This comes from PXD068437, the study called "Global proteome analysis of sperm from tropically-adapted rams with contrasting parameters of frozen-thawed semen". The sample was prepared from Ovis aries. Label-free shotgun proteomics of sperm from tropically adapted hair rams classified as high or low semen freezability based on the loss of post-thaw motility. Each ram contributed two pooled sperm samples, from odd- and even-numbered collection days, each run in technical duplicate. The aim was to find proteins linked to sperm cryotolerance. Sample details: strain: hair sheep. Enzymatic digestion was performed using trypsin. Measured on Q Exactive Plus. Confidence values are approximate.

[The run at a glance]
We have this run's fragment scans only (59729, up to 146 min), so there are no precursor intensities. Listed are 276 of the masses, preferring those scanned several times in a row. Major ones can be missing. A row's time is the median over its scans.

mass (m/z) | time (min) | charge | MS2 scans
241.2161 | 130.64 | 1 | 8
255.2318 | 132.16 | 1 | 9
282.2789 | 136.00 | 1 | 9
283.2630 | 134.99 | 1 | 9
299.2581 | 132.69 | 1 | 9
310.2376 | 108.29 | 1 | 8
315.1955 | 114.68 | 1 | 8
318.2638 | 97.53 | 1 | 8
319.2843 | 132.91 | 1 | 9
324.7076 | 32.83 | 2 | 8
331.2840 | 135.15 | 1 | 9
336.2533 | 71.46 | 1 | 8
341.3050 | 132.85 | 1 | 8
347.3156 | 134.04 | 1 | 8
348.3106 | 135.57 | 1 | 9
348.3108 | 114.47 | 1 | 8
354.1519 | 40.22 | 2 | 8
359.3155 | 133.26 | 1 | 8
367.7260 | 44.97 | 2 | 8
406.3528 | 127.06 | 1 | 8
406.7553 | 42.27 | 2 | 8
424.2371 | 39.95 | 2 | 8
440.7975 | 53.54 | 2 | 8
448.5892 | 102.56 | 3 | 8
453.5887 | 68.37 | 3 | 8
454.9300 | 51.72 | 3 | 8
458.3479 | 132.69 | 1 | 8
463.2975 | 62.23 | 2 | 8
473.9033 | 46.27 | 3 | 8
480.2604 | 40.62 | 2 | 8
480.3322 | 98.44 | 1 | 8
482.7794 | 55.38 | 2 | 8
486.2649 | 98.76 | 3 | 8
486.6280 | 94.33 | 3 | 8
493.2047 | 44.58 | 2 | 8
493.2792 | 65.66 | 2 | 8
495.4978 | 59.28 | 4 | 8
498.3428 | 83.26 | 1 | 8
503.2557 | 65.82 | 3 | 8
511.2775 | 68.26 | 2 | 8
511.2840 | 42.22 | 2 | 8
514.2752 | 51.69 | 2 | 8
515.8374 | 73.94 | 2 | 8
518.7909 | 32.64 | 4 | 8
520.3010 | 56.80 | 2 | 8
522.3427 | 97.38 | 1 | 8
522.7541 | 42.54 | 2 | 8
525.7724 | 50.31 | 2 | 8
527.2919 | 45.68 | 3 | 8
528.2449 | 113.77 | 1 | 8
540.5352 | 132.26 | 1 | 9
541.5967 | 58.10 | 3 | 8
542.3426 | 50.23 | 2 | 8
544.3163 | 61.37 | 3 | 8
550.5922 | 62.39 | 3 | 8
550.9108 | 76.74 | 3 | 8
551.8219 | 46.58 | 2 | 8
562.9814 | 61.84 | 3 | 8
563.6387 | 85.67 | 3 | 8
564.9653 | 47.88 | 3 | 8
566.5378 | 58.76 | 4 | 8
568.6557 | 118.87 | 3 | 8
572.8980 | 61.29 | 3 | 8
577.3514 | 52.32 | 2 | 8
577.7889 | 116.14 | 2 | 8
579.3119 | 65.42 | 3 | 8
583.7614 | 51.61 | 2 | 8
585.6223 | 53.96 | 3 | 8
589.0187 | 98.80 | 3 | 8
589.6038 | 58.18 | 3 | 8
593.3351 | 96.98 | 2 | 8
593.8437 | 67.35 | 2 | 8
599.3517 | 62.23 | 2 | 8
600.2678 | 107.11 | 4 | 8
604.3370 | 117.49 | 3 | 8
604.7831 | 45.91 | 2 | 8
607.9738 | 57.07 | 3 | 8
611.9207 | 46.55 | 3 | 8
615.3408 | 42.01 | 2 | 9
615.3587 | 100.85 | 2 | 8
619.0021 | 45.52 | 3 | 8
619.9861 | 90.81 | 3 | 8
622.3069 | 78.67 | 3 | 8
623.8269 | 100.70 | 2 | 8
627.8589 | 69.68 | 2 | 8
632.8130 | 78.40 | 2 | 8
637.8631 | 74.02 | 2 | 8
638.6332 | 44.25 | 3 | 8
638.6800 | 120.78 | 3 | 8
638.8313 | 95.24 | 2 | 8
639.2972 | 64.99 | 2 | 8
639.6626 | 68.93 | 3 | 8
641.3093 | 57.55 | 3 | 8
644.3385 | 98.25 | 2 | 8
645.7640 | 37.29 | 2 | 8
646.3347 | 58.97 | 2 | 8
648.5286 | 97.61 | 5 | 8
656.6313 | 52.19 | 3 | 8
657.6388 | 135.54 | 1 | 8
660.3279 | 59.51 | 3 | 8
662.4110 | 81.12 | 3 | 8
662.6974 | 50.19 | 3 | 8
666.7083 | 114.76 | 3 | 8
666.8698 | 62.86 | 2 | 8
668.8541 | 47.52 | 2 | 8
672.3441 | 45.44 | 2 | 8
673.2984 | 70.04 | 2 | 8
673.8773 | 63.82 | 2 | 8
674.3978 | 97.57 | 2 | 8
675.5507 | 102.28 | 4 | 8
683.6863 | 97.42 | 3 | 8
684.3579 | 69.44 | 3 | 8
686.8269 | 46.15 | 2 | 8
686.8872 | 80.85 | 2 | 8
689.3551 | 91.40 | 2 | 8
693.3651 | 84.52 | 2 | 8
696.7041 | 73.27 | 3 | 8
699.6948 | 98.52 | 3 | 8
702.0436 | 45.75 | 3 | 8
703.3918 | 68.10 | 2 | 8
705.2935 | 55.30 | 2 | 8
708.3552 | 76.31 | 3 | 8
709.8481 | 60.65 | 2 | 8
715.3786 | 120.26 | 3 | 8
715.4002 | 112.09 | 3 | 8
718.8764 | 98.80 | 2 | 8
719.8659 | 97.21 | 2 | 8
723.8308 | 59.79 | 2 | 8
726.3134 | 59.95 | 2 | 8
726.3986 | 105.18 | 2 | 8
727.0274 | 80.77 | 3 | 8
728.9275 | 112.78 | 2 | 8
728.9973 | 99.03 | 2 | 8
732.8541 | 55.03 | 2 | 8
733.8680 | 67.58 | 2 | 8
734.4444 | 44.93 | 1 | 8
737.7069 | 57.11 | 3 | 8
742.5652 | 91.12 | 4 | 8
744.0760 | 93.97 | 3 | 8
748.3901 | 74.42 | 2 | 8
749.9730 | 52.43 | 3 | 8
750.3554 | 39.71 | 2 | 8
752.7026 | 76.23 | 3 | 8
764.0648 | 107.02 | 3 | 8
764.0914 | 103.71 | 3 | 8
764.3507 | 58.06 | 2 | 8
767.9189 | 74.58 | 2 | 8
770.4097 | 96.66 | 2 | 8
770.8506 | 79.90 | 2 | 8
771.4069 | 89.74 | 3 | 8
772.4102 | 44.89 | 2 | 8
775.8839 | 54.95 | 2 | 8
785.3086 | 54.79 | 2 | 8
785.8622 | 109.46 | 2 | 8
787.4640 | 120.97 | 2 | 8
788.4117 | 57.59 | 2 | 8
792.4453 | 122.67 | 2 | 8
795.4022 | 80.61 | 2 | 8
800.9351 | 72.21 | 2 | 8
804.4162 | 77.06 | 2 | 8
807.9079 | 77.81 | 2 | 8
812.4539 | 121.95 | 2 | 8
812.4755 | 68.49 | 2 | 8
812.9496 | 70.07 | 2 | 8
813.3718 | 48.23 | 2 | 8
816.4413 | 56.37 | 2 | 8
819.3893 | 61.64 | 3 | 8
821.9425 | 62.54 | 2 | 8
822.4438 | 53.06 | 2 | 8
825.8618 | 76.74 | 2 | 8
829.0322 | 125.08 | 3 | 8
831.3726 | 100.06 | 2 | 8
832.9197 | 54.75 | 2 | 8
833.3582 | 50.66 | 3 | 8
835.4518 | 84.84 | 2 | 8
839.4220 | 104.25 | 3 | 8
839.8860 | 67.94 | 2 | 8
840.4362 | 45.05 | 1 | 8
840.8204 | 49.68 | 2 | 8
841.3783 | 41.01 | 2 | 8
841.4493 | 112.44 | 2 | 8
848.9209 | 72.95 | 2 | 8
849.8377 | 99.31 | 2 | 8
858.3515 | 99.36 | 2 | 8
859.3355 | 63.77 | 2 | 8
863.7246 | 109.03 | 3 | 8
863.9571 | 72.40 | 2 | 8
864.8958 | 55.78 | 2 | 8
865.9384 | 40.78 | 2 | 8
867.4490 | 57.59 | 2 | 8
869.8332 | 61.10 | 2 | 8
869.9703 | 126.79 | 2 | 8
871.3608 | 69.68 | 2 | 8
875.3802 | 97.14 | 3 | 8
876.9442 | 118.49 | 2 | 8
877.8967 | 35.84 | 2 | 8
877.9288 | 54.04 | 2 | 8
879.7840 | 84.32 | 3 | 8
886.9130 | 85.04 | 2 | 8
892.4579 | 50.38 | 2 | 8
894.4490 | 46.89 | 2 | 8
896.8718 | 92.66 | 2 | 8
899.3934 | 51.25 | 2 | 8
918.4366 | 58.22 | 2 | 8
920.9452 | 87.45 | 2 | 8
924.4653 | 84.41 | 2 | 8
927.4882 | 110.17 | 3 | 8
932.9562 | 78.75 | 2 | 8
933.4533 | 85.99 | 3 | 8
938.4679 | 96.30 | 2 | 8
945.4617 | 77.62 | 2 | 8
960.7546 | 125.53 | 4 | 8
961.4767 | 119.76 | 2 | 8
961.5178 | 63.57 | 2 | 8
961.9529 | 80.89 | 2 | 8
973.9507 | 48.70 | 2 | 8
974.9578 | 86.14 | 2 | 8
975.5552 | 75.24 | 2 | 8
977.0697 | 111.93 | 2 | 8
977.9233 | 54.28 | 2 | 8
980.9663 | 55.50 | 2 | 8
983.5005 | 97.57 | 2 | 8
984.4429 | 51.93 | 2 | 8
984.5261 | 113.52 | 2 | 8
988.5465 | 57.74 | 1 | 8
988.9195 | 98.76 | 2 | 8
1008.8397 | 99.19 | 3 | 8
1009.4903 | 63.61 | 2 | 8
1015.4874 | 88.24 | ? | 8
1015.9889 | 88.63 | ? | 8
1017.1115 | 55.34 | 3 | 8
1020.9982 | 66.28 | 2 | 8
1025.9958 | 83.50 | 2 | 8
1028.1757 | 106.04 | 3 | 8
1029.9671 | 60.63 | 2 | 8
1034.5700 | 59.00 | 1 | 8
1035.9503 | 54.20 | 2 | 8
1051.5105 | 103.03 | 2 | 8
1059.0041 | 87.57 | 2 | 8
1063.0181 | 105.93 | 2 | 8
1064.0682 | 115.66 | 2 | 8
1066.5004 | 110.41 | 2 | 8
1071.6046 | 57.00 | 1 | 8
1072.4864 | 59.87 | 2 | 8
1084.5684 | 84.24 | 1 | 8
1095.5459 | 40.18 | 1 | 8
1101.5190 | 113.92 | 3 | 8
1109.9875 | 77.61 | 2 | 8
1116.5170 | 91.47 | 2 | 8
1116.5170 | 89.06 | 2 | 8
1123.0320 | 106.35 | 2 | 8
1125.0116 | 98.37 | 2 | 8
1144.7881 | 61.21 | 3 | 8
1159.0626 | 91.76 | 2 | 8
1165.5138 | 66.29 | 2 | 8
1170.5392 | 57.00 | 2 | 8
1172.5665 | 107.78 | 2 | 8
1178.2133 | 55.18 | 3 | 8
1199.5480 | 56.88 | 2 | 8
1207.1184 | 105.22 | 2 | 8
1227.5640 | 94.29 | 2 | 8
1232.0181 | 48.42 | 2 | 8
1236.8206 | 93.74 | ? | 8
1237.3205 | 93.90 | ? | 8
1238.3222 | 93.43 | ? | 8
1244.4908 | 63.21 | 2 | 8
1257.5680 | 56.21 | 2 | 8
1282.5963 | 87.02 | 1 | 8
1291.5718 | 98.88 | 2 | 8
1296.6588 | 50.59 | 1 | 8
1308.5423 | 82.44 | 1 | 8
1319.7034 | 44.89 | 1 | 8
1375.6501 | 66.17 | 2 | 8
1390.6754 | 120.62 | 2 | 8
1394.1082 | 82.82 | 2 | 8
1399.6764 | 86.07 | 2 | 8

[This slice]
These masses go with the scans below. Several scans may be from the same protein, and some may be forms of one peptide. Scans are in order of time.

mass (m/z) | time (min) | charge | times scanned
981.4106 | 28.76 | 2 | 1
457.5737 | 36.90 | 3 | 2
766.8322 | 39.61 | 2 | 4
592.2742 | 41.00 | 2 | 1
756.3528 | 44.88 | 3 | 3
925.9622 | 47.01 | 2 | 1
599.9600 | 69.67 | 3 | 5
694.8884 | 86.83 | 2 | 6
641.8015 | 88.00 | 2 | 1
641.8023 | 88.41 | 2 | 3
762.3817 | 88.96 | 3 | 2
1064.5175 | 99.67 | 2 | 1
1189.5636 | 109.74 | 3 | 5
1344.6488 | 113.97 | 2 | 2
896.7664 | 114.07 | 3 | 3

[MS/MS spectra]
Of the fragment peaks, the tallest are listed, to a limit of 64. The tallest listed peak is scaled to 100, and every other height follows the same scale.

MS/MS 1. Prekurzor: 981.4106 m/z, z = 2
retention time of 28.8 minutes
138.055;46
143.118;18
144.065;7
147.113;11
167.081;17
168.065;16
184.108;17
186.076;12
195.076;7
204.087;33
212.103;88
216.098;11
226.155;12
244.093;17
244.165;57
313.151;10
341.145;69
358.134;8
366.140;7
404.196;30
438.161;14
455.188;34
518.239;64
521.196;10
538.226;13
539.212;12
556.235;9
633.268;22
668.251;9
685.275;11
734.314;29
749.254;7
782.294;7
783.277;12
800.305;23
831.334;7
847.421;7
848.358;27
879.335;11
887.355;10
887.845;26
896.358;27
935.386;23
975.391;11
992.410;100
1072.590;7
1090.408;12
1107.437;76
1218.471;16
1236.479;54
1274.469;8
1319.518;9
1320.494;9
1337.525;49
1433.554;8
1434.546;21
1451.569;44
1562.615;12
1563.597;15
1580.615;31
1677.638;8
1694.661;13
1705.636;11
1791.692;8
Assignment: GIPNENTEDGSNTDNC(+57.02)PK, secure, 99%
Identified fragments: a2 at 143.12, y1 at 147.11, internal PN-CO at 184.11, internal PN at 212.10, internal NT at 216.10, y2-H2O at 226.16, internal NE at 244.09, y2 at 244.17, internal PNE at 341.15, internal NEN at 358.13, y3 at 404.20, internal PNEN at 455.19, y4 at 518.24, internal PNENT at 556.24, y5 at 633.27, internal PNENTE at 685.28, y6 at 734.31, y14-NH3(2+) at 782.29, y7-NH3 at 831.33, y7 at 848.36, y16-H2O(2+) at 887.36, y16-NH3(2+) at 887.85, y16(2+) at 896.36, y8 at 935.39, y9-NH3 at 975.39, y9 at 992.41, y10-NH3 at 1090.41, y10 at 1107.44, y11-H2O at 1218.47, y11 at 1236.48, y12-H2O at 1319.52, y12-NH3 at 1320.49, y12 at 1337.53, y13-H2O at 1433.55, y13-NH3 at 1434.55, y13 at 1451.57, y14-H2O at 1562.62, y14-NH3 at 1563.60, y14 at 1580.62, y15-NH3 at 1677.64, y15 at 1694.66, y16 at 1791.69

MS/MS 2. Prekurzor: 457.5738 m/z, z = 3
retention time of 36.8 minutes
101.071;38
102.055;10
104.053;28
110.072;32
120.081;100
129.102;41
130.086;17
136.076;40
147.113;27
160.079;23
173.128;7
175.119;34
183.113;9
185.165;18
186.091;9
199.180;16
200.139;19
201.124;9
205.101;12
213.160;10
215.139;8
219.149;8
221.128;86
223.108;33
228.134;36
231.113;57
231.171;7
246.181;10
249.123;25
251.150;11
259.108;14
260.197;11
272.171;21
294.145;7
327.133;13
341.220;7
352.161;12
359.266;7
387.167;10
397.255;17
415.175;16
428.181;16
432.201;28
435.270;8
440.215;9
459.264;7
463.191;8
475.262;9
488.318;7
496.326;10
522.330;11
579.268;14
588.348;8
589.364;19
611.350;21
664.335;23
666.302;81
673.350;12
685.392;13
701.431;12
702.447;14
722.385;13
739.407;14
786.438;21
Assignment: EFQNLQDVHLK, secure, 99%
Identified fragments: immonium Q at 101.07, a1 at 102.06, immonium H at 110.07, immonium F at 120.08, y1-H2O at 129.10, y1-NH3 at 130.09, y1 at 147.11, a2 at 249.12, b2-H2O at 259.11, y2 at 260.20, internal DVH at 352.16, b3-H2O at 387.17, y3 at 397.26, y8-NH3(2+) at 475.26, y4 at 496.33, y5 at 611.35, y6-NH3 at 722.39, y6 at 739.41

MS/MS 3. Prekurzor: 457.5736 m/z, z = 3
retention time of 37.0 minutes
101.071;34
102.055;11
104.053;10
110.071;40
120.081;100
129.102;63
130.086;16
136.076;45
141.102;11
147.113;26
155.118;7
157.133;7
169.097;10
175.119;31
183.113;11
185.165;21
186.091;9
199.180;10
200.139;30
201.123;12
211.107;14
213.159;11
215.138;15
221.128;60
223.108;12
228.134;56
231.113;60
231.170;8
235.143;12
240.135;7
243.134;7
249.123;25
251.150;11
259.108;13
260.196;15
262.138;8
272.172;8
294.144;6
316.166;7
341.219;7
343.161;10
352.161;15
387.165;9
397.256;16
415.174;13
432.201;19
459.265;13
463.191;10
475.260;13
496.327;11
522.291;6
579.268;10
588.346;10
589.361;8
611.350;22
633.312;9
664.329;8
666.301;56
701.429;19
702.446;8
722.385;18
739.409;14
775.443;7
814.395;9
The same precursor as scan 2 and at about the same time. The peaks in common include that scan's y1, y2, y3, y4, y5 and y6.
Assignment: EFQNLQDVHLK, secure, 99%
Identified fragments: immonium Q at 101.07, a1 at 102.06, immonium H at 110.07, immonium F at 120.08, y1-H2O at 129.10, y1-NH3 at 130.09, y1 at 147.11, a2 at 249.12, b2-H2O at 259.11, y2 at 260.20, internal QDV at 343.16, internal DVH at 352.16, b3-H2O at 387.17, y3 at 397.26, y8-NH3(2+) at 475.26, y4 at 496.33, y5 at 611.35, y6-NH3 at 722.39, y6 at 739.41

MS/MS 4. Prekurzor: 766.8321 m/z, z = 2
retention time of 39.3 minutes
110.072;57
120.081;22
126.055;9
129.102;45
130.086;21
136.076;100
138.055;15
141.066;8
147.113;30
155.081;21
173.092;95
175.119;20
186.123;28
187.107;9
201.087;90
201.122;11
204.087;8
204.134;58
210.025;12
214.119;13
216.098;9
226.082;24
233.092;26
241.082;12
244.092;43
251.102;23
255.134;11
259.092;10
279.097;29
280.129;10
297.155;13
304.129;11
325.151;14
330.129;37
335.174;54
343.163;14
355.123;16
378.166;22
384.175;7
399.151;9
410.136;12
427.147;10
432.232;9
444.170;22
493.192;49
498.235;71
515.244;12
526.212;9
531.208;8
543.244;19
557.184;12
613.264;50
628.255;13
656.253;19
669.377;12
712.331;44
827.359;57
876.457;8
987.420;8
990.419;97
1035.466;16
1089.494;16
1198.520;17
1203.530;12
Assignment: AEENVYDVDYMGK, secure, 99%
Identified fragments: y1-H2O at 129.10, y1-NH3 at 130.09, immonium Y at 136.08, y1 at 147.11, a2 at 173.09, y2-H2O at 186.12, y2-NH3 at 187.11, b2 at 201.09, y2 at 204.13, internal NV at 214.12, internal EN-CO at 216.10, internal EN-H2O at 226.08, internal EE-H2O at 241.08, internal EN at 244.09, internal YD-CO at 251.10, internal EE at 259.09, internal YD at 279.10, internal ENV-H2O at 325.15, b3 at 330.13, y3 at 335.17, internal ENV at 343.16, internal VYD at 378.17, internal DYM at 410.14, b4-NH3 at 427.15, b4 at 444.17, internal YDVD at 493.19, y4 at 498.24, a5 at 515.24, b5-NH3 at 526.21, b5 at 543.24, y5 at 613.26, y6 at 712.33, y7 at 827.36, y8 at 990.42, y9 at 1089.49, y10 at 1203.53

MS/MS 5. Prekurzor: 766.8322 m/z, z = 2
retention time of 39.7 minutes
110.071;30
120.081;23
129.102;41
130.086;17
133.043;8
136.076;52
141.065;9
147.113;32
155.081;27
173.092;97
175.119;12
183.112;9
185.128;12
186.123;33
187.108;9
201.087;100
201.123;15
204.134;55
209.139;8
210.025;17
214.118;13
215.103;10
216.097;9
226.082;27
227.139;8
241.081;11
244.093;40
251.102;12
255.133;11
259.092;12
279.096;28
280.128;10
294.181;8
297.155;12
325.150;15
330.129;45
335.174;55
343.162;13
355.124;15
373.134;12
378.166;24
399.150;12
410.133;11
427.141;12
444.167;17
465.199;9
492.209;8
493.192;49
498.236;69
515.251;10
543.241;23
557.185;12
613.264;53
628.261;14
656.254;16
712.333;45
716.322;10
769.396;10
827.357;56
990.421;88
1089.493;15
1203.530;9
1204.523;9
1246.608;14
Same precursor as scan 4 and at about the same time. Shared peaks include scan 4's y3, y4, y5, y6, y7, y8, y9 and y10.
Assignment: AEENVYDVDYMGK, secure, 99%
Identified fragments: y1-H2O at 129.10, y1-NH3 at 130.09, immonium Y at 136.08, y1 at 147.11, a2 at 173.09, y2-H2O at 186.12, y2-NH3 at 187.11, b2 at 201.09, y2 at 204.13, internal NV at 214.12, internal DV at 215.10, internal EN-CO at 216.10, internal EN-H2O at 226.08, internal EE-H2O at 241.08, internal EN at 244.09, internal YD-CO at 251.10, internal EE at 259.09, internal YD at 279.10, internal ENV-H2O at 325.15, b3 at 330.13, y3 at 335.17, internal ENV at 343.16, internal EEN-H2O at 355.12, internal EEN at 373.13, internal VYD at 378.17, b4-NH3 at 427.14, b4 at 444.17, internal NVYD at 492.21, internal YDVD at 493.19, y4 at 498.24, b5 at 543.24, y5 at 613.26, y6 at 712.33, y7 at 827.36, y8 at 990.42, y9 at 1089.49, y10 at 1203.53, y10 13C at 1204.52

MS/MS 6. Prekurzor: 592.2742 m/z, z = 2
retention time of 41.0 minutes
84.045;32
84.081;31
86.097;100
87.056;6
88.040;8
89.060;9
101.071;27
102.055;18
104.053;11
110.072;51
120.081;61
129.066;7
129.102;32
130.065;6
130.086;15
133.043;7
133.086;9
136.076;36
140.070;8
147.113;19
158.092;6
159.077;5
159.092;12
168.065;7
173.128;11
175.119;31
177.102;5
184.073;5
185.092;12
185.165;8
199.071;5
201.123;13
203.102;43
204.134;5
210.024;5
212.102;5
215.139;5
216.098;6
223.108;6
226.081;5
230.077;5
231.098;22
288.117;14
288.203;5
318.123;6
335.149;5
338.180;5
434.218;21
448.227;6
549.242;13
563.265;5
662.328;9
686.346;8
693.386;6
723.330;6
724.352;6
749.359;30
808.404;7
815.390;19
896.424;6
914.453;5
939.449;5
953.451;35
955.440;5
Assignment: TEGFSLDVC(+57.02)R, secure, 99%
Identified fragments: immonium E-H2O at 84.05, immonium L/I at 86.10, immonium D at 88.04, immonium E at 102.06, immonium F at 120.08, immonium C(cam) at 133.04, y1-NH3 at 158.09, internal SL-CO at 173.13, y1 at 175.12, internal SL at 201.12, a2 at 203.10, b2 at 231.10, b3 at 288.12, y2-NH3 at 318.12, y2 at 335.15, y3 at 434.22, y4 at 549.24, y5 at 662.33, y6 at 749.36, y7 at 896.42, y8 at 953.45

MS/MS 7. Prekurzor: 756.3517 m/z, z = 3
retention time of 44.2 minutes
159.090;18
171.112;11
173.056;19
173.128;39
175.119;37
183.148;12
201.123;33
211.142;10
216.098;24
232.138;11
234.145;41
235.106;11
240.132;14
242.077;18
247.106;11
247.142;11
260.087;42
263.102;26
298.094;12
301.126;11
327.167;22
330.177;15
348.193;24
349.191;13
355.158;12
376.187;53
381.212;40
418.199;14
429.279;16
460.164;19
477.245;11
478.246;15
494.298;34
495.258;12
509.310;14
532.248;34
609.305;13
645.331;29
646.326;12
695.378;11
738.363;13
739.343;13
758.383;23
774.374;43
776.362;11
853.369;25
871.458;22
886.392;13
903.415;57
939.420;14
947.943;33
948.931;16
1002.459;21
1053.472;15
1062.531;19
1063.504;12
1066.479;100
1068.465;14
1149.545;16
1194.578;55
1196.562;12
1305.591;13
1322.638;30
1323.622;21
Assignment: GDSLSQEDIQKYEEINNER, secure, 99%
Identified fragments: b2 at 173.06, y1 at 175.12, b3-H2O at 242.08, b3 at 260.09, b4-H2O at 355.16, internal SQED at 460.16, y4 at 532.25, y5 at 645.33, y6 at 774.37, y7-NH3 at 886.39, y7 at 903.42, y15-NH3(2+) at 939.42, y15(2+) at 947.94, y8 at 1066.48, y9 at 1194.58, y10 at 1322.64

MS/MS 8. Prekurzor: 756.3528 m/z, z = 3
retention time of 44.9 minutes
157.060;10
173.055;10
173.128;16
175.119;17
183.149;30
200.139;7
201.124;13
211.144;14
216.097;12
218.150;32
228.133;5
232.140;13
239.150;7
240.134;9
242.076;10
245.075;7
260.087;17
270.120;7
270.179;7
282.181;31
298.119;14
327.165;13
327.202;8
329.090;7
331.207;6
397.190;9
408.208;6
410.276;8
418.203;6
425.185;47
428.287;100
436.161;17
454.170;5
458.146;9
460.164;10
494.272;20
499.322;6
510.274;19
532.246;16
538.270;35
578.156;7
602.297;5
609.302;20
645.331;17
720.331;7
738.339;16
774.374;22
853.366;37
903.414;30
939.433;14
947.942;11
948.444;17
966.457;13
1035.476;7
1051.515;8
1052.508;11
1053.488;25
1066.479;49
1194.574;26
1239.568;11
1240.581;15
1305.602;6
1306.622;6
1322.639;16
The same precursor as scan 7. Shared peaks include scan 7's y4, y5, y6, y7, y8, y9, y10 and y15(2+).
Assignment: GDSLSQEDIQKYEEINNER, secure, 99%
Identified fragments: b2 at 173.06, y1 at 175.12, b3-H2O at 242.08, b3 at 260.09, y3 at 418.20, internal SQED at 460.16, y4 at 532.25, y5 at 645.33, b13-H2O(2+) at 738.34, y6 at 774.37, y7 at 903.41, y15-NH3(2+) at 939.43, y15(2+) at 947.94, y15(2+) 13C at 948.44, y8 at 1066.48, y9 at 1194.57, y10-NH3 at 1305.60, y10 at 1322.64

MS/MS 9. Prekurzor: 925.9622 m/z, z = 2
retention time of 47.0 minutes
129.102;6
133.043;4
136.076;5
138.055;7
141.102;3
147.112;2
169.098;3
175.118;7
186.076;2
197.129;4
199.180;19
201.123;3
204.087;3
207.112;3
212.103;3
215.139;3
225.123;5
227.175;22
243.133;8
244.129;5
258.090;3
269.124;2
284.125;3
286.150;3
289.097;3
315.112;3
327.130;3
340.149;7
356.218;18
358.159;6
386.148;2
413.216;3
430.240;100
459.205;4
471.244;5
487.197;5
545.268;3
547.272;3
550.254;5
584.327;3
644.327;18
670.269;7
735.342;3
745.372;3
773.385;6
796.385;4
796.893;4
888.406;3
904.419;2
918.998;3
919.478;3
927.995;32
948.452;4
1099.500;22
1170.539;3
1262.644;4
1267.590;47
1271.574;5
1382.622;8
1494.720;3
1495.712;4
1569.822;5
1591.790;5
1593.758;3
Assignment: LLELDPAPNDEVDPGTR, secure, 99%
Identified fragments: internal PA-CO at 141.10, internal PA at 169.10, y1 at 175.12, a2 at 199.18, internal PN at 212.10, internal LE-CO at 215.14, internal LE-H2O at 225.12, b2 at 227.18, internal LE at 243.13, internal DPA at 284.13, internal PND at 327.13, internal ELD-H2O at 340.15, b3 at 356.22, internal ELD at 358.16, y4-NH3 at 413.22, y4 at 430.24, internal LELD at 471.24, y5 at 545.27, y10(2+) at 550.25, b5 at 584.33, internal PNDEVD at 670.27, y7 at 773.39, y8 at 888.41, y10 at 1099.50, y11 at 1170.54, y12 at 1267.59, y13 at 1382.62, y14 at 1495.71

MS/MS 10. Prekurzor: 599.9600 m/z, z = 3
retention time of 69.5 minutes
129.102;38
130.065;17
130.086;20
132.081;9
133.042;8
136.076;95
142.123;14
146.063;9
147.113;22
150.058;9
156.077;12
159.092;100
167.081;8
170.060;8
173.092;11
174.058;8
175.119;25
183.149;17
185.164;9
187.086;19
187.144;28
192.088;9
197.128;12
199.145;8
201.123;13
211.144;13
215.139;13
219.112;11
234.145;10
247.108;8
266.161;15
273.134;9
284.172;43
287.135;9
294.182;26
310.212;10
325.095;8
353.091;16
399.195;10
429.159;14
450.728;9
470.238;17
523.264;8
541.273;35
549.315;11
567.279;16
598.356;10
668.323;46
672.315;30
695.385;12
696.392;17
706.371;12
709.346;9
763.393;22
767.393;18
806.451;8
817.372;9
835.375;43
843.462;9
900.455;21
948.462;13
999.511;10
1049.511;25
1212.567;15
Assignment: ITANWYTIYMAADHK, secure, 99%
Identified fragments: y1-H2O at 129.10, y1-NH3 at 130.09, immonium Y at 136.08, y1 at 147.11, immonium W at 159.09, internal TA at 173.09, a2 at 187.14, b2-H2O at 197.13, b2 at 215.14, y2-H2O at 266.16, y2 at 284.17, internal TAN at 287.14, y3 at 399.20, y4 at 470.24, y5-H2O at 523.26, y5 at 541.27, y6 at 672.32, y7-H2O at 817.37, y7 at 835.38, y8 at 948.46, y9 at 1049.51, y10 at 1212.57

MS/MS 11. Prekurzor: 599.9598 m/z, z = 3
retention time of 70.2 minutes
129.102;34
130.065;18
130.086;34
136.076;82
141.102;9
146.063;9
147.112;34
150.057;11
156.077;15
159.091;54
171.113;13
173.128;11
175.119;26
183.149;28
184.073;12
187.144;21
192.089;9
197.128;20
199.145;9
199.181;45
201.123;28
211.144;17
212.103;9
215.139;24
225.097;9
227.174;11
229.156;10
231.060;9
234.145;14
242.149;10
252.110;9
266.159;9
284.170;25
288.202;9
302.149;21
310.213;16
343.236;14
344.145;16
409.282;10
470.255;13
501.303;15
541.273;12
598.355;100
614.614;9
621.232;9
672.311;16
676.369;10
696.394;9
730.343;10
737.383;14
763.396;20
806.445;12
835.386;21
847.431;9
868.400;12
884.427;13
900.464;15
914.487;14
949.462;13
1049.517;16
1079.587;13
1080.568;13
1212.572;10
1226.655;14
The same precursor as scan 10. Shared peaks include scan 10's b2, y1, y2, y5, y6, y7, y9 and y10.
Assignment: ITANWYTIYMAADHK, secure, 99%
Identified fragments: y1-H2O at 129.10, y1-NH3 at 130.09, immonium Y at 136.08, y1 at 147.11, immonium W at 159.09, a2 at 187.14, b2-H2O at 197.13, b2 at 215.14, y2-H2O at 266.16, y2 at 284.17, y5 at 541.27, y6 at 672.31, y7 at 835.39, y9 at 1049.52, y10 at 1212.57

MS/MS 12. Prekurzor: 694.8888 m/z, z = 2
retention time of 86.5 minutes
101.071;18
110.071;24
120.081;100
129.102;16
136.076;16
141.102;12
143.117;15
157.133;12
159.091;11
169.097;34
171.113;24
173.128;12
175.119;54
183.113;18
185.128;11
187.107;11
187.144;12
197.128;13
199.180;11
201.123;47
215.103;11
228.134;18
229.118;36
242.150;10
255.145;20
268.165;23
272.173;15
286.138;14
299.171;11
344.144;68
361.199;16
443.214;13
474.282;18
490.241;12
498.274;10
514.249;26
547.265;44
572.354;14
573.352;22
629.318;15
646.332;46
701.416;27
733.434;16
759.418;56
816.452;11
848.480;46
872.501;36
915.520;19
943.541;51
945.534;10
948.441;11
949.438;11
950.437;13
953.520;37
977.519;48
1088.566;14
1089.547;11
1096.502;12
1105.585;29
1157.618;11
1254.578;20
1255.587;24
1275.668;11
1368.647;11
Assignment: LGLQEFQVLWR, secure, 99%
Identified fragments: immonium Q at 101.07, immonium F at 120.08, a2 at 143.12, immonium W at 159.09, b2 at 171.11, y1 at 175.12, internal GLQ at 299.17, y2 at 361.20, y3 at 474.28, y4 at 573.35, y5 at 701.42, y6 at 848.48, y7 at 977.52, y8-NH3 at 1088.57, y8 at 1105.59

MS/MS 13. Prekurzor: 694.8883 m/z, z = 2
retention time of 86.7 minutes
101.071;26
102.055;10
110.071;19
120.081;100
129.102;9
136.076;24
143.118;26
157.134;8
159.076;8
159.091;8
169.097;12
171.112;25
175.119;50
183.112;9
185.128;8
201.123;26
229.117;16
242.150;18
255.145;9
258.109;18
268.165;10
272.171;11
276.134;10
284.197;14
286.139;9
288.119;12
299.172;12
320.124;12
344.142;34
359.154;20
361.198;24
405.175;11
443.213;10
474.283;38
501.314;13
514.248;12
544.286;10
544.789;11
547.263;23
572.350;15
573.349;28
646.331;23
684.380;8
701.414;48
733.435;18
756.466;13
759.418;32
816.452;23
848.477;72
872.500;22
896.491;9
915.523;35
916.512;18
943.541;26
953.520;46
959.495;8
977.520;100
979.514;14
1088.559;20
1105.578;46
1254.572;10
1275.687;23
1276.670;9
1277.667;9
Same precursor as scan 12 and at about the same time. Recurring here: that scan's y1, y2, y3, y4, y5, y6, y7 and y8.
Assignment: LGLQEFQVLWR, secure, 99%
Identified fragments: immonium Q at 101.07, immonium E at 102.06, immonium F at 120.08, a2 at 143.12, immonium W at 159.09, b2 at 171.11, y1 at 175.12, internal LQ at 242.15, internal QE at 258.11, internal FQ at 276.13, b3 at 284.20, internal GLQ at 299.17, y2 at 361.20, internal QEF at 405.18, y3 at 474.28, y8-H2O(2+) at 544.29, y8-H2O(2+) 13C at 544.79, y4 at 573.35, y5-NH3 at 684.38, y5 at 701.41, y6 at 848.48, y7 at 977.52, y8-NH3 at 1088.56, y8 at 1105.58, y10 at 1275.69

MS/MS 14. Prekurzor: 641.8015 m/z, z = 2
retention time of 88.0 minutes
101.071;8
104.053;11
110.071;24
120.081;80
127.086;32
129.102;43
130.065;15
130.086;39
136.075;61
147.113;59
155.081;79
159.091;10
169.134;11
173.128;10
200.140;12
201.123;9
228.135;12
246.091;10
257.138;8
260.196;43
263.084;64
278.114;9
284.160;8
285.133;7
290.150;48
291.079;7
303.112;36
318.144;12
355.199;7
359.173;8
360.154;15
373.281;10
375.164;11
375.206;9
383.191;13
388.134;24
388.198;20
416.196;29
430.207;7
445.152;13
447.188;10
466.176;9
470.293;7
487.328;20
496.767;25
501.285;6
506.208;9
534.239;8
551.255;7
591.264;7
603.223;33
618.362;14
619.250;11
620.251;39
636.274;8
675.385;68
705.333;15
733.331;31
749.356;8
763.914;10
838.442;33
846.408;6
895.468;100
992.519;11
Assignment: none found

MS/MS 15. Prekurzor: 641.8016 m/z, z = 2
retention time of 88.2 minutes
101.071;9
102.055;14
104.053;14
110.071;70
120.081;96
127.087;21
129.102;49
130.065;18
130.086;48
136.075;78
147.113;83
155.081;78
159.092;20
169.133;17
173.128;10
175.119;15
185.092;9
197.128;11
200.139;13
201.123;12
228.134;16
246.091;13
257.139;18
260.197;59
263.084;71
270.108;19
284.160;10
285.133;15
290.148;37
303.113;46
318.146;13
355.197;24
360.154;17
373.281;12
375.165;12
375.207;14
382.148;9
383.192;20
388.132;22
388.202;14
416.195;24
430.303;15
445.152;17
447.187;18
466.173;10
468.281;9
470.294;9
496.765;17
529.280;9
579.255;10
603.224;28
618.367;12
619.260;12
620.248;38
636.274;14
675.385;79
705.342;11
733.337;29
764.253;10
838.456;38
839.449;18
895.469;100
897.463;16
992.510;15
Assignment: MMGKMGENKEK, uncertain, 40%
Identified fragments: immonium E at 102.06, immonium M at 104.05, y1-H2O at 129.10, y1-NH3 at 130.09, y1 at 147.11, b2 at 263.08, b5 at 579.26, b6 at 636.27

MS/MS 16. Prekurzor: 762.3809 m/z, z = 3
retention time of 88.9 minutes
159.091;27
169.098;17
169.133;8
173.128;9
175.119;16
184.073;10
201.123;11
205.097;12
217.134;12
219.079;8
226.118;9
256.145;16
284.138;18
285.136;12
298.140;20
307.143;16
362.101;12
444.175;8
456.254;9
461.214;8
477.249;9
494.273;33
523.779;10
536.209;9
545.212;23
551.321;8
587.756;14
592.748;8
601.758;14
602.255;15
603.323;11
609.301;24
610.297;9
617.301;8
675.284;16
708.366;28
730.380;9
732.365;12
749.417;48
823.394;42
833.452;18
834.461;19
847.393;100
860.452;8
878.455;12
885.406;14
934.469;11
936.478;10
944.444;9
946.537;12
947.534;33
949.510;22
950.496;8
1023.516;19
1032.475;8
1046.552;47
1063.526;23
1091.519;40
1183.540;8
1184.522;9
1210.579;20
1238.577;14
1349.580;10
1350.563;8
Assignment: RGELFEDPFFPAEPTSLGFK isolated at M+1, secure, 99%
Identified fragments: internal PAE at 298.14, b4 at 456.25, y10(2+) at 523.78, y5 at 551.32, b5 at 603.32, b6 at 732.37, y7 at 749.42, b7 at 847.39, y8-H2O at 860.45, y8 at 878.46, b8 at 944.44, y9 at 949.51, y10 at 1046.55, b9 at 1091.52, a10 at 1210.58, b10 at 1238.58

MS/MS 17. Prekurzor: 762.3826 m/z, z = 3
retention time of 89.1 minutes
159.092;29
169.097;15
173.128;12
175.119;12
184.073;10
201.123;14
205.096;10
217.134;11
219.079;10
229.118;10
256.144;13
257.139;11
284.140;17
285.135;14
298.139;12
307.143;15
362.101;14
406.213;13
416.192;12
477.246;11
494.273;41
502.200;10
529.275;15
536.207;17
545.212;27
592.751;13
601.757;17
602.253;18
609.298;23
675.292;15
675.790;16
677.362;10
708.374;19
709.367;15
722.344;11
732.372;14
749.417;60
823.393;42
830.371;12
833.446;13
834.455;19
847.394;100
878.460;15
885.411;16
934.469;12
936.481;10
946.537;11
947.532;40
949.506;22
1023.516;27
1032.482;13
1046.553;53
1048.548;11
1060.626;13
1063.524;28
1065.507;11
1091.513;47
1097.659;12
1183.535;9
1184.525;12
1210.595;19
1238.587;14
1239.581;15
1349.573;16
Assignment: RGELFEDPFFPAEPTSLGFK isolated at M+1, probable, 90%
Identified fragments: internal PAE at 298.14, b6 at 732.37, y7 at 749.42, b7-NH3 at 830.37, b7 at 847.39, y8 at 878.46, y9 at 949.51, y10 at 1046.55, a9 at 1063.52, b9 at 1091.51, a10 at 1210.60, b10 at 1238.59, b10 13C at 1239.58

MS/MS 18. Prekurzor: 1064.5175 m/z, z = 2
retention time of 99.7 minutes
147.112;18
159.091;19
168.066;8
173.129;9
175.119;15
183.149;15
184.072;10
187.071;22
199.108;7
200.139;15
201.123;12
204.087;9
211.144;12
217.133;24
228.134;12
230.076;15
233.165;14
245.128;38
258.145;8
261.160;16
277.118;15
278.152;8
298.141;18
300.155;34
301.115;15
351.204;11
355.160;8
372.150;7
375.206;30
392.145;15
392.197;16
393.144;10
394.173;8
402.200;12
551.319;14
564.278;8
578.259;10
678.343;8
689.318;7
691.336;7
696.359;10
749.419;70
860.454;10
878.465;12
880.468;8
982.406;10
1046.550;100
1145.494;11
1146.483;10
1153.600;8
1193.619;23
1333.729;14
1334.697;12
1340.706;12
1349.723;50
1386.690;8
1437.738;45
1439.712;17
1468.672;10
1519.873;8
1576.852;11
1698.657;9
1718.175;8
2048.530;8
Assignment: GELFEDPFFPAEPTSLGFK, secure, 99%
Identified fragments: y1 at 147.11, b2 at 187.07, internal SLG at 258.15, internal PAE at 298.14, b3 at 300.16, y3 at 351.20, internal FED at 392.15, internal PFF at 392.20, y5 at 551.32, y7 at 749.42, y8-H2O at 860.45, y8 at 878.47, y10 at 1046.55, y11 at 1193.62, y12 at 1340.71, y13 at 1437.74
Probable second peptide in the scan: DNAAVDGISLHLQDIC(+57.02)PLLYSTDDAVC(+57.02)SK, charge 3, m/z 1064.17; its peaks: b2 at 230.08, b3 at 301.12, b4 at 372.15, y3 at 394.17, y5 at 564.28

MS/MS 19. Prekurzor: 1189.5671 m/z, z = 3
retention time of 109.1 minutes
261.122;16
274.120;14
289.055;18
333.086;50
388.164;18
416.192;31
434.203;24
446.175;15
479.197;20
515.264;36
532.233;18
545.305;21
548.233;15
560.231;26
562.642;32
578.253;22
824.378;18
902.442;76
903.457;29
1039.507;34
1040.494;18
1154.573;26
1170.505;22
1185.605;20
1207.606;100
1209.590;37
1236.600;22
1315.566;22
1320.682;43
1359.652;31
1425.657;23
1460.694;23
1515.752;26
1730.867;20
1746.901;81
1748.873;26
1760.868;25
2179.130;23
Assignment: unknown

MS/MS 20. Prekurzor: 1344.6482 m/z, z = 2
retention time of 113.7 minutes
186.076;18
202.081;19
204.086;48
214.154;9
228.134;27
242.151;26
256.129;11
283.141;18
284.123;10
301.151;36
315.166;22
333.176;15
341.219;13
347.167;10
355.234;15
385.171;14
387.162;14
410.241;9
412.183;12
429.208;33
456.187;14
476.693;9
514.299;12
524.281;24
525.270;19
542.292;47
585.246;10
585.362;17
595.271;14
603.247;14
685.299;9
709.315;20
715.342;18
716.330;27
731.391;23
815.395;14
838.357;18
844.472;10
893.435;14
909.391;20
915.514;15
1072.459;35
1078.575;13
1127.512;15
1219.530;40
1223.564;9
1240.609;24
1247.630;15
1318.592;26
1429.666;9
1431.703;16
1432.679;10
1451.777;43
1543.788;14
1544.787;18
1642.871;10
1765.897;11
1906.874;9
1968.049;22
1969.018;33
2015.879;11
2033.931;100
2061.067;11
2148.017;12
Assignment: NSVQLIPASESMLVFYAENFDGEK, secure, 99%
Identified fragments: b2 at 202.08, internal QL-CO at 214.15, internal VQ at 228.13, internal QL at 242.15, internal PAS at 256.13, b3-H2O at 283.14, b3-NH3 at 284.12, b3 at 301.15, y3-H2O at 315.17, y3 at 333.18, internal VQL at 341.22, internal QLI at 355.23, internal PASE at 385.17, b4-NH3 at 412.18, b4 at 429.21, a5 at 514.30, b5-H2O at 524.28, b5-NH3 at 525.27, b5 at 542.29, y5 at 595.27, internal PASESM at 603.25, y6 at 709.32, y7 at 838.36, y8 at 909.39, y9 at 1072.46, y10 at 1219.53, y11 at 1318.59, y18-H2O at 2015.88, y18 at 2033.93

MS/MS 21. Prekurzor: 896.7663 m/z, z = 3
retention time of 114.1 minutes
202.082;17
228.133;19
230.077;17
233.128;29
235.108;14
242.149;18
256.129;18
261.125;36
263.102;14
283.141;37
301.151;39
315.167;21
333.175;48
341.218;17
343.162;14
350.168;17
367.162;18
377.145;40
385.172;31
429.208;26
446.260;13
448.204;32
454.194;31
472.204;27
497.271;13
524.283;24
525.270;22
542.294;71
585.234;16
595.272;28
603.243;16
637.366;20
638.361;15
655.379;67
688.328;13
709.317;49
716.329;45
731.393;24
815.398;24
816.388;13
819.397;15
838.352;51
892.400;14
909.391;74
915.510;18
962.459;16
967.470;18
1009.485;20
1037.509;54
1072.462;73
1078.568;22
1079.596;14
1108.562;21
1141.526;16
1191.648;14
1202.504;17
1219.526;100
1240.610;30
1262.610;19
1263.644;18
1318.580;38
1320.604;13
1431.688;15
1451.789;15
The same neutral mass as scan 20, at another charge and at about the same time. Shared peaks include scan 20's y3, y5, y6, y7, y8, y9, y10 and y11.
Assignment: NSVQLIPASESMLVFYAENFDGEK, secure, 99%
Identified fragments: b2 at 202.08, internal VQ at 228.13, internal YA at 235.11, internal QL at 242.15, internal PAS at 256.13, internal FD at 263.10, b3-H2O at 283.14, b3 at 301.15, y3-H2O at 315.17, y3 at 333.18, internal VQL at 341.22, internal NFD at 377.15, internal PASE at 385.17, b4 at 429.21, y4 at 448.20, internal PASES at 472.20, b5-H2O at 524.28, b5-NH3 at 525.27, b5 at 542.29, y5 at 595.27, internal PASESM at 603.24, b6-H2O at 637.37, b6-NH3 at 638.36, b6 at 655.38, y6 at 709.32, y12(2+) at 716.33, y14-H2O(2+) at 816.39, y7 at 838.35, y8 at 909.39, y9 at 1072.46, b11-H2O at 1108.56, y10-NH3 at 1202.50, y10 at 1219.53, b12-NH3 at 1240.61, y11 at 1318.58, y12 at 1431.69

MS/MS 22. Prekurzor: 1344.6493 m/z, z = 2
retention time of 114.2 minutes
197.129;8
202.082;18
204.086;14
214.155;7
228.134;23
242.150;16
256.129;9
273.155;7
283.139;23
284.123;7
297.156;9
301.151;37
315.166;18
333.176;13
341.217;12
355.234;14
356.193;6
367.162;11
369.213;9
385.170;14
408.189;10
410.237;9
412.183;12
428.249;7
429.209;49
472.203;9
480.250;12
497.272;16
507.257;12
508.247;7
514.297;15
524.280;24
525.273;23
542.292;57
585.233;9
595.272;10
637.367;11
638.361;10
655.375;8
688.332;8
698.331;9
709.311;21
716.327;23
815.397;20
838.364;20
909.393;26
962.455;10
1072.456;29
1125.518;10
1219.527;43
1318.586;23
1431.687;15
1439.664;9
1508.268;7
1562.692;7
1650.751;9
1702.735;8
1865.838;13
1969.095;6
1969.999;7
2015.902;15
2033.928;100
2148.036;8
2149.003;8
Same precursor as scan 20 and at about the same time. The peaks in common include scan 20's y5, y6, y7, y8, y9, y10, y11 and y18.
Assignment: NSVQLIPASESMLVFYAENFDGEK, secure, 99%
Identified fragments: b2 at 202.08, internal QL-CO at 214.16, internal VQ at 228.13, internal QL at 242.15, internal PAS at 256.13, a3 at 273.16, b3-H2O at 283.14, b3-NH3 at 284.12, b3 at 301.15, y3-H2O at 315.17, y3 at 333.18, internal VQL at 341.22, internal QLI at 355.23, internal IPAS at 369.21, internal PASE at 385.17, b4-NH3 at 412.18, internal SVQL at 428.25, b4 at 429.21, internal PASES at 472.20, a5 at 514.30, b5-H2O at 524.28, b5-NH3 at 525.27, b5 at 542.29, y5 at 595.27, b6-H2O at 637.37, b6 at 655.38, y6 at 709.31, y7 at 838.36, y8 at 909.39, y9 at 1072.46, y10 at 1219.53, y11 at 1318.59, y12 at 1431.69, y16 at 1865.84, y18-H2O at 2015.90, y18 at 2033.93

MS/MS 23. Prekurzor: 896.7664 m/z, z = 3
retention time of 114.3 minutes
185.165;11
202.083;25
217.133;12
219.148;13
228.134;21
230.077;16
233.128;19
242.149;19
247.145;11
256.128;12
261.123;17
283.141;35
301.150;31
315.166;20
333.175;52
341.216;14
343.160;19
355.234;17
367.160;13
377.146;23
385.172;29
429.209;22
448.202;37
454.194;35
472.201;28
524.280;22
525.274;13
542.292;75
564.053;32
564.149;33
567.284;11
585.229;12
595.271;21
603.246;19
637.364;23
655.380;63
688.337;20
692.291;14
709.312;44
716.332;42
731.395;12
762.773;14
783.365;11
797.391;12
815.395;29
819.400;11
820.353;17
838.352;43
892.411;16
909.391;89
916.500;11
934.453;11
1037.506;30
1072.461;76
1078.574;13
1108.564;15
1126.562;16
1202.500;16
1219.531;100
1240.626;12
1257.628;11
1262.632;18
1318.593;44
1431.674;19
Same precursor as scan 21 and at about the same time. Recurring here: scan 21's y6, y7, y8, y9, y10, y11, y12 and y12(2+).
Assignment: NSVQLIPASESMLVFYAENFDGEK, secure, 99%
Identified fragments: b2 at 202.08, internal VF-CO at 219.15, internal VQ at 228.13, internal QL at 242.15, internal VF at 247.15, internal PAS at 256.13, b3-H2O at 283.14, b3 at 301.15, y3-H2O at 315.17, y3 at 333.18, internal VQL at 341.22, internal QLI at 355.23, internal NFD at 377.15, internal PASE at 385.17, b4 at 429.21, y4 at 448.20, internal PASES at 472.20, b5-H2O at 524.28, b5-NH3 at 525.27, b5 at 542.29, y5 at 595.27, internal PASESM at 603.25, b6-H2O at 637.36, b6 at 655.38, y6-NH3 at 692.29, y6 at 709.31, y12(2+) at 716.33, y7-H2O at 820.35, y7 at 838.35, y8 at 909.39, y9 at 1072.46, b11-H2O at 1108.56, b11 at 1126.56, y10-NH3 at 1202.50, y10 at 1219.53, b12 at 1257.63, y11 at 1318.59, y12 at 1431.67

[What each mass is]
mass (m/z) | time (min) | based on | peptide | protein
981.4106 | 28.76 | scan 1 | GIPNENTEDGSNTDNC(+57.02)PK | Uncharacterized protein (A0AC11CE09)
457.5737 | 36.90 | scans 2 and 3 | EFQNLQDVHLK | CAPN11
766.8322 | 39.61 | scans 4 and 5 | AEENVYDVDYMGK | Uncharacterized protein (A0AC11CE09)
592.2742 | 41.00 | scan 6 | TEGFSLDVC(+57.02)R | CAPN11
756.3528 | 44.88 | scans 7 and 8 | GDSLSQEDIQKYEEINNER | Uncharacterized protein (A0AC11CE09)
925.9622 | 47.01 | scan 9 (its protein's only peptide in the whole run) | LLELDPAPNDEVDPGTR | CATHL2 (rests on one peptide)
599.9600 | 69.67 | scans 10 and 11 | ITANWYTIYMAADHK | Uncharacterized protein (A0AC11CE09)
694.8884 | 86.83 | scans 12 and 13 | LGLQEFQVLWR | CAPN11
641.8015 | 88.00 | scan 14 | unlabelled | -
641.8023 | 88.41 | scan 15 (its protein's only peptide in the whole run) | MMGKMGENKEK (only a guess) | SH3PXD2B, if the peptide is right (rests on one peptide)
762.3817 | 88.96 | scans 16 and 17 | RGELFEDPFFPAEPTSLGFK isolated at M+1 | CAPN11
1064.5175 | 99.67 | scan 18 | GELFEDPFFPAEPTSLGFK | CAPN11
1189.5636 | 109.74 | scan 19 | unlabelled | -
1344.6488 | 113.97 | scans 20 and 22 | NSVQLIPASESMLVFYAENFDGEK | Uncharacterized protein (A0AC11CE09)
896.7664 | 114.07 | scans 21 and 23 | NSVQLIPASESMLVFYAENFDGEK | Uncharacterized protein (A0AC11CE09)

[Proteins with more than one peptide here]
- Scans 1, 4, 5, 7, 8, 10, 11, 20, 21, 22 and 23: 5 peptides of Uncharacterized protein (LOC121818205, A0AC11CE09). These scans cover residues 28-42, 89-125 and 136-172 of its 172 residues.
- Scans 2, 3, 6, 12, 13, 16, 17 and 18: 5 peptides of Calpain 11 (CAPN11, A0AC11CJD5). These scans cover residues 52-71, 449-459, 581-590 and 604-614 of its 713 residues.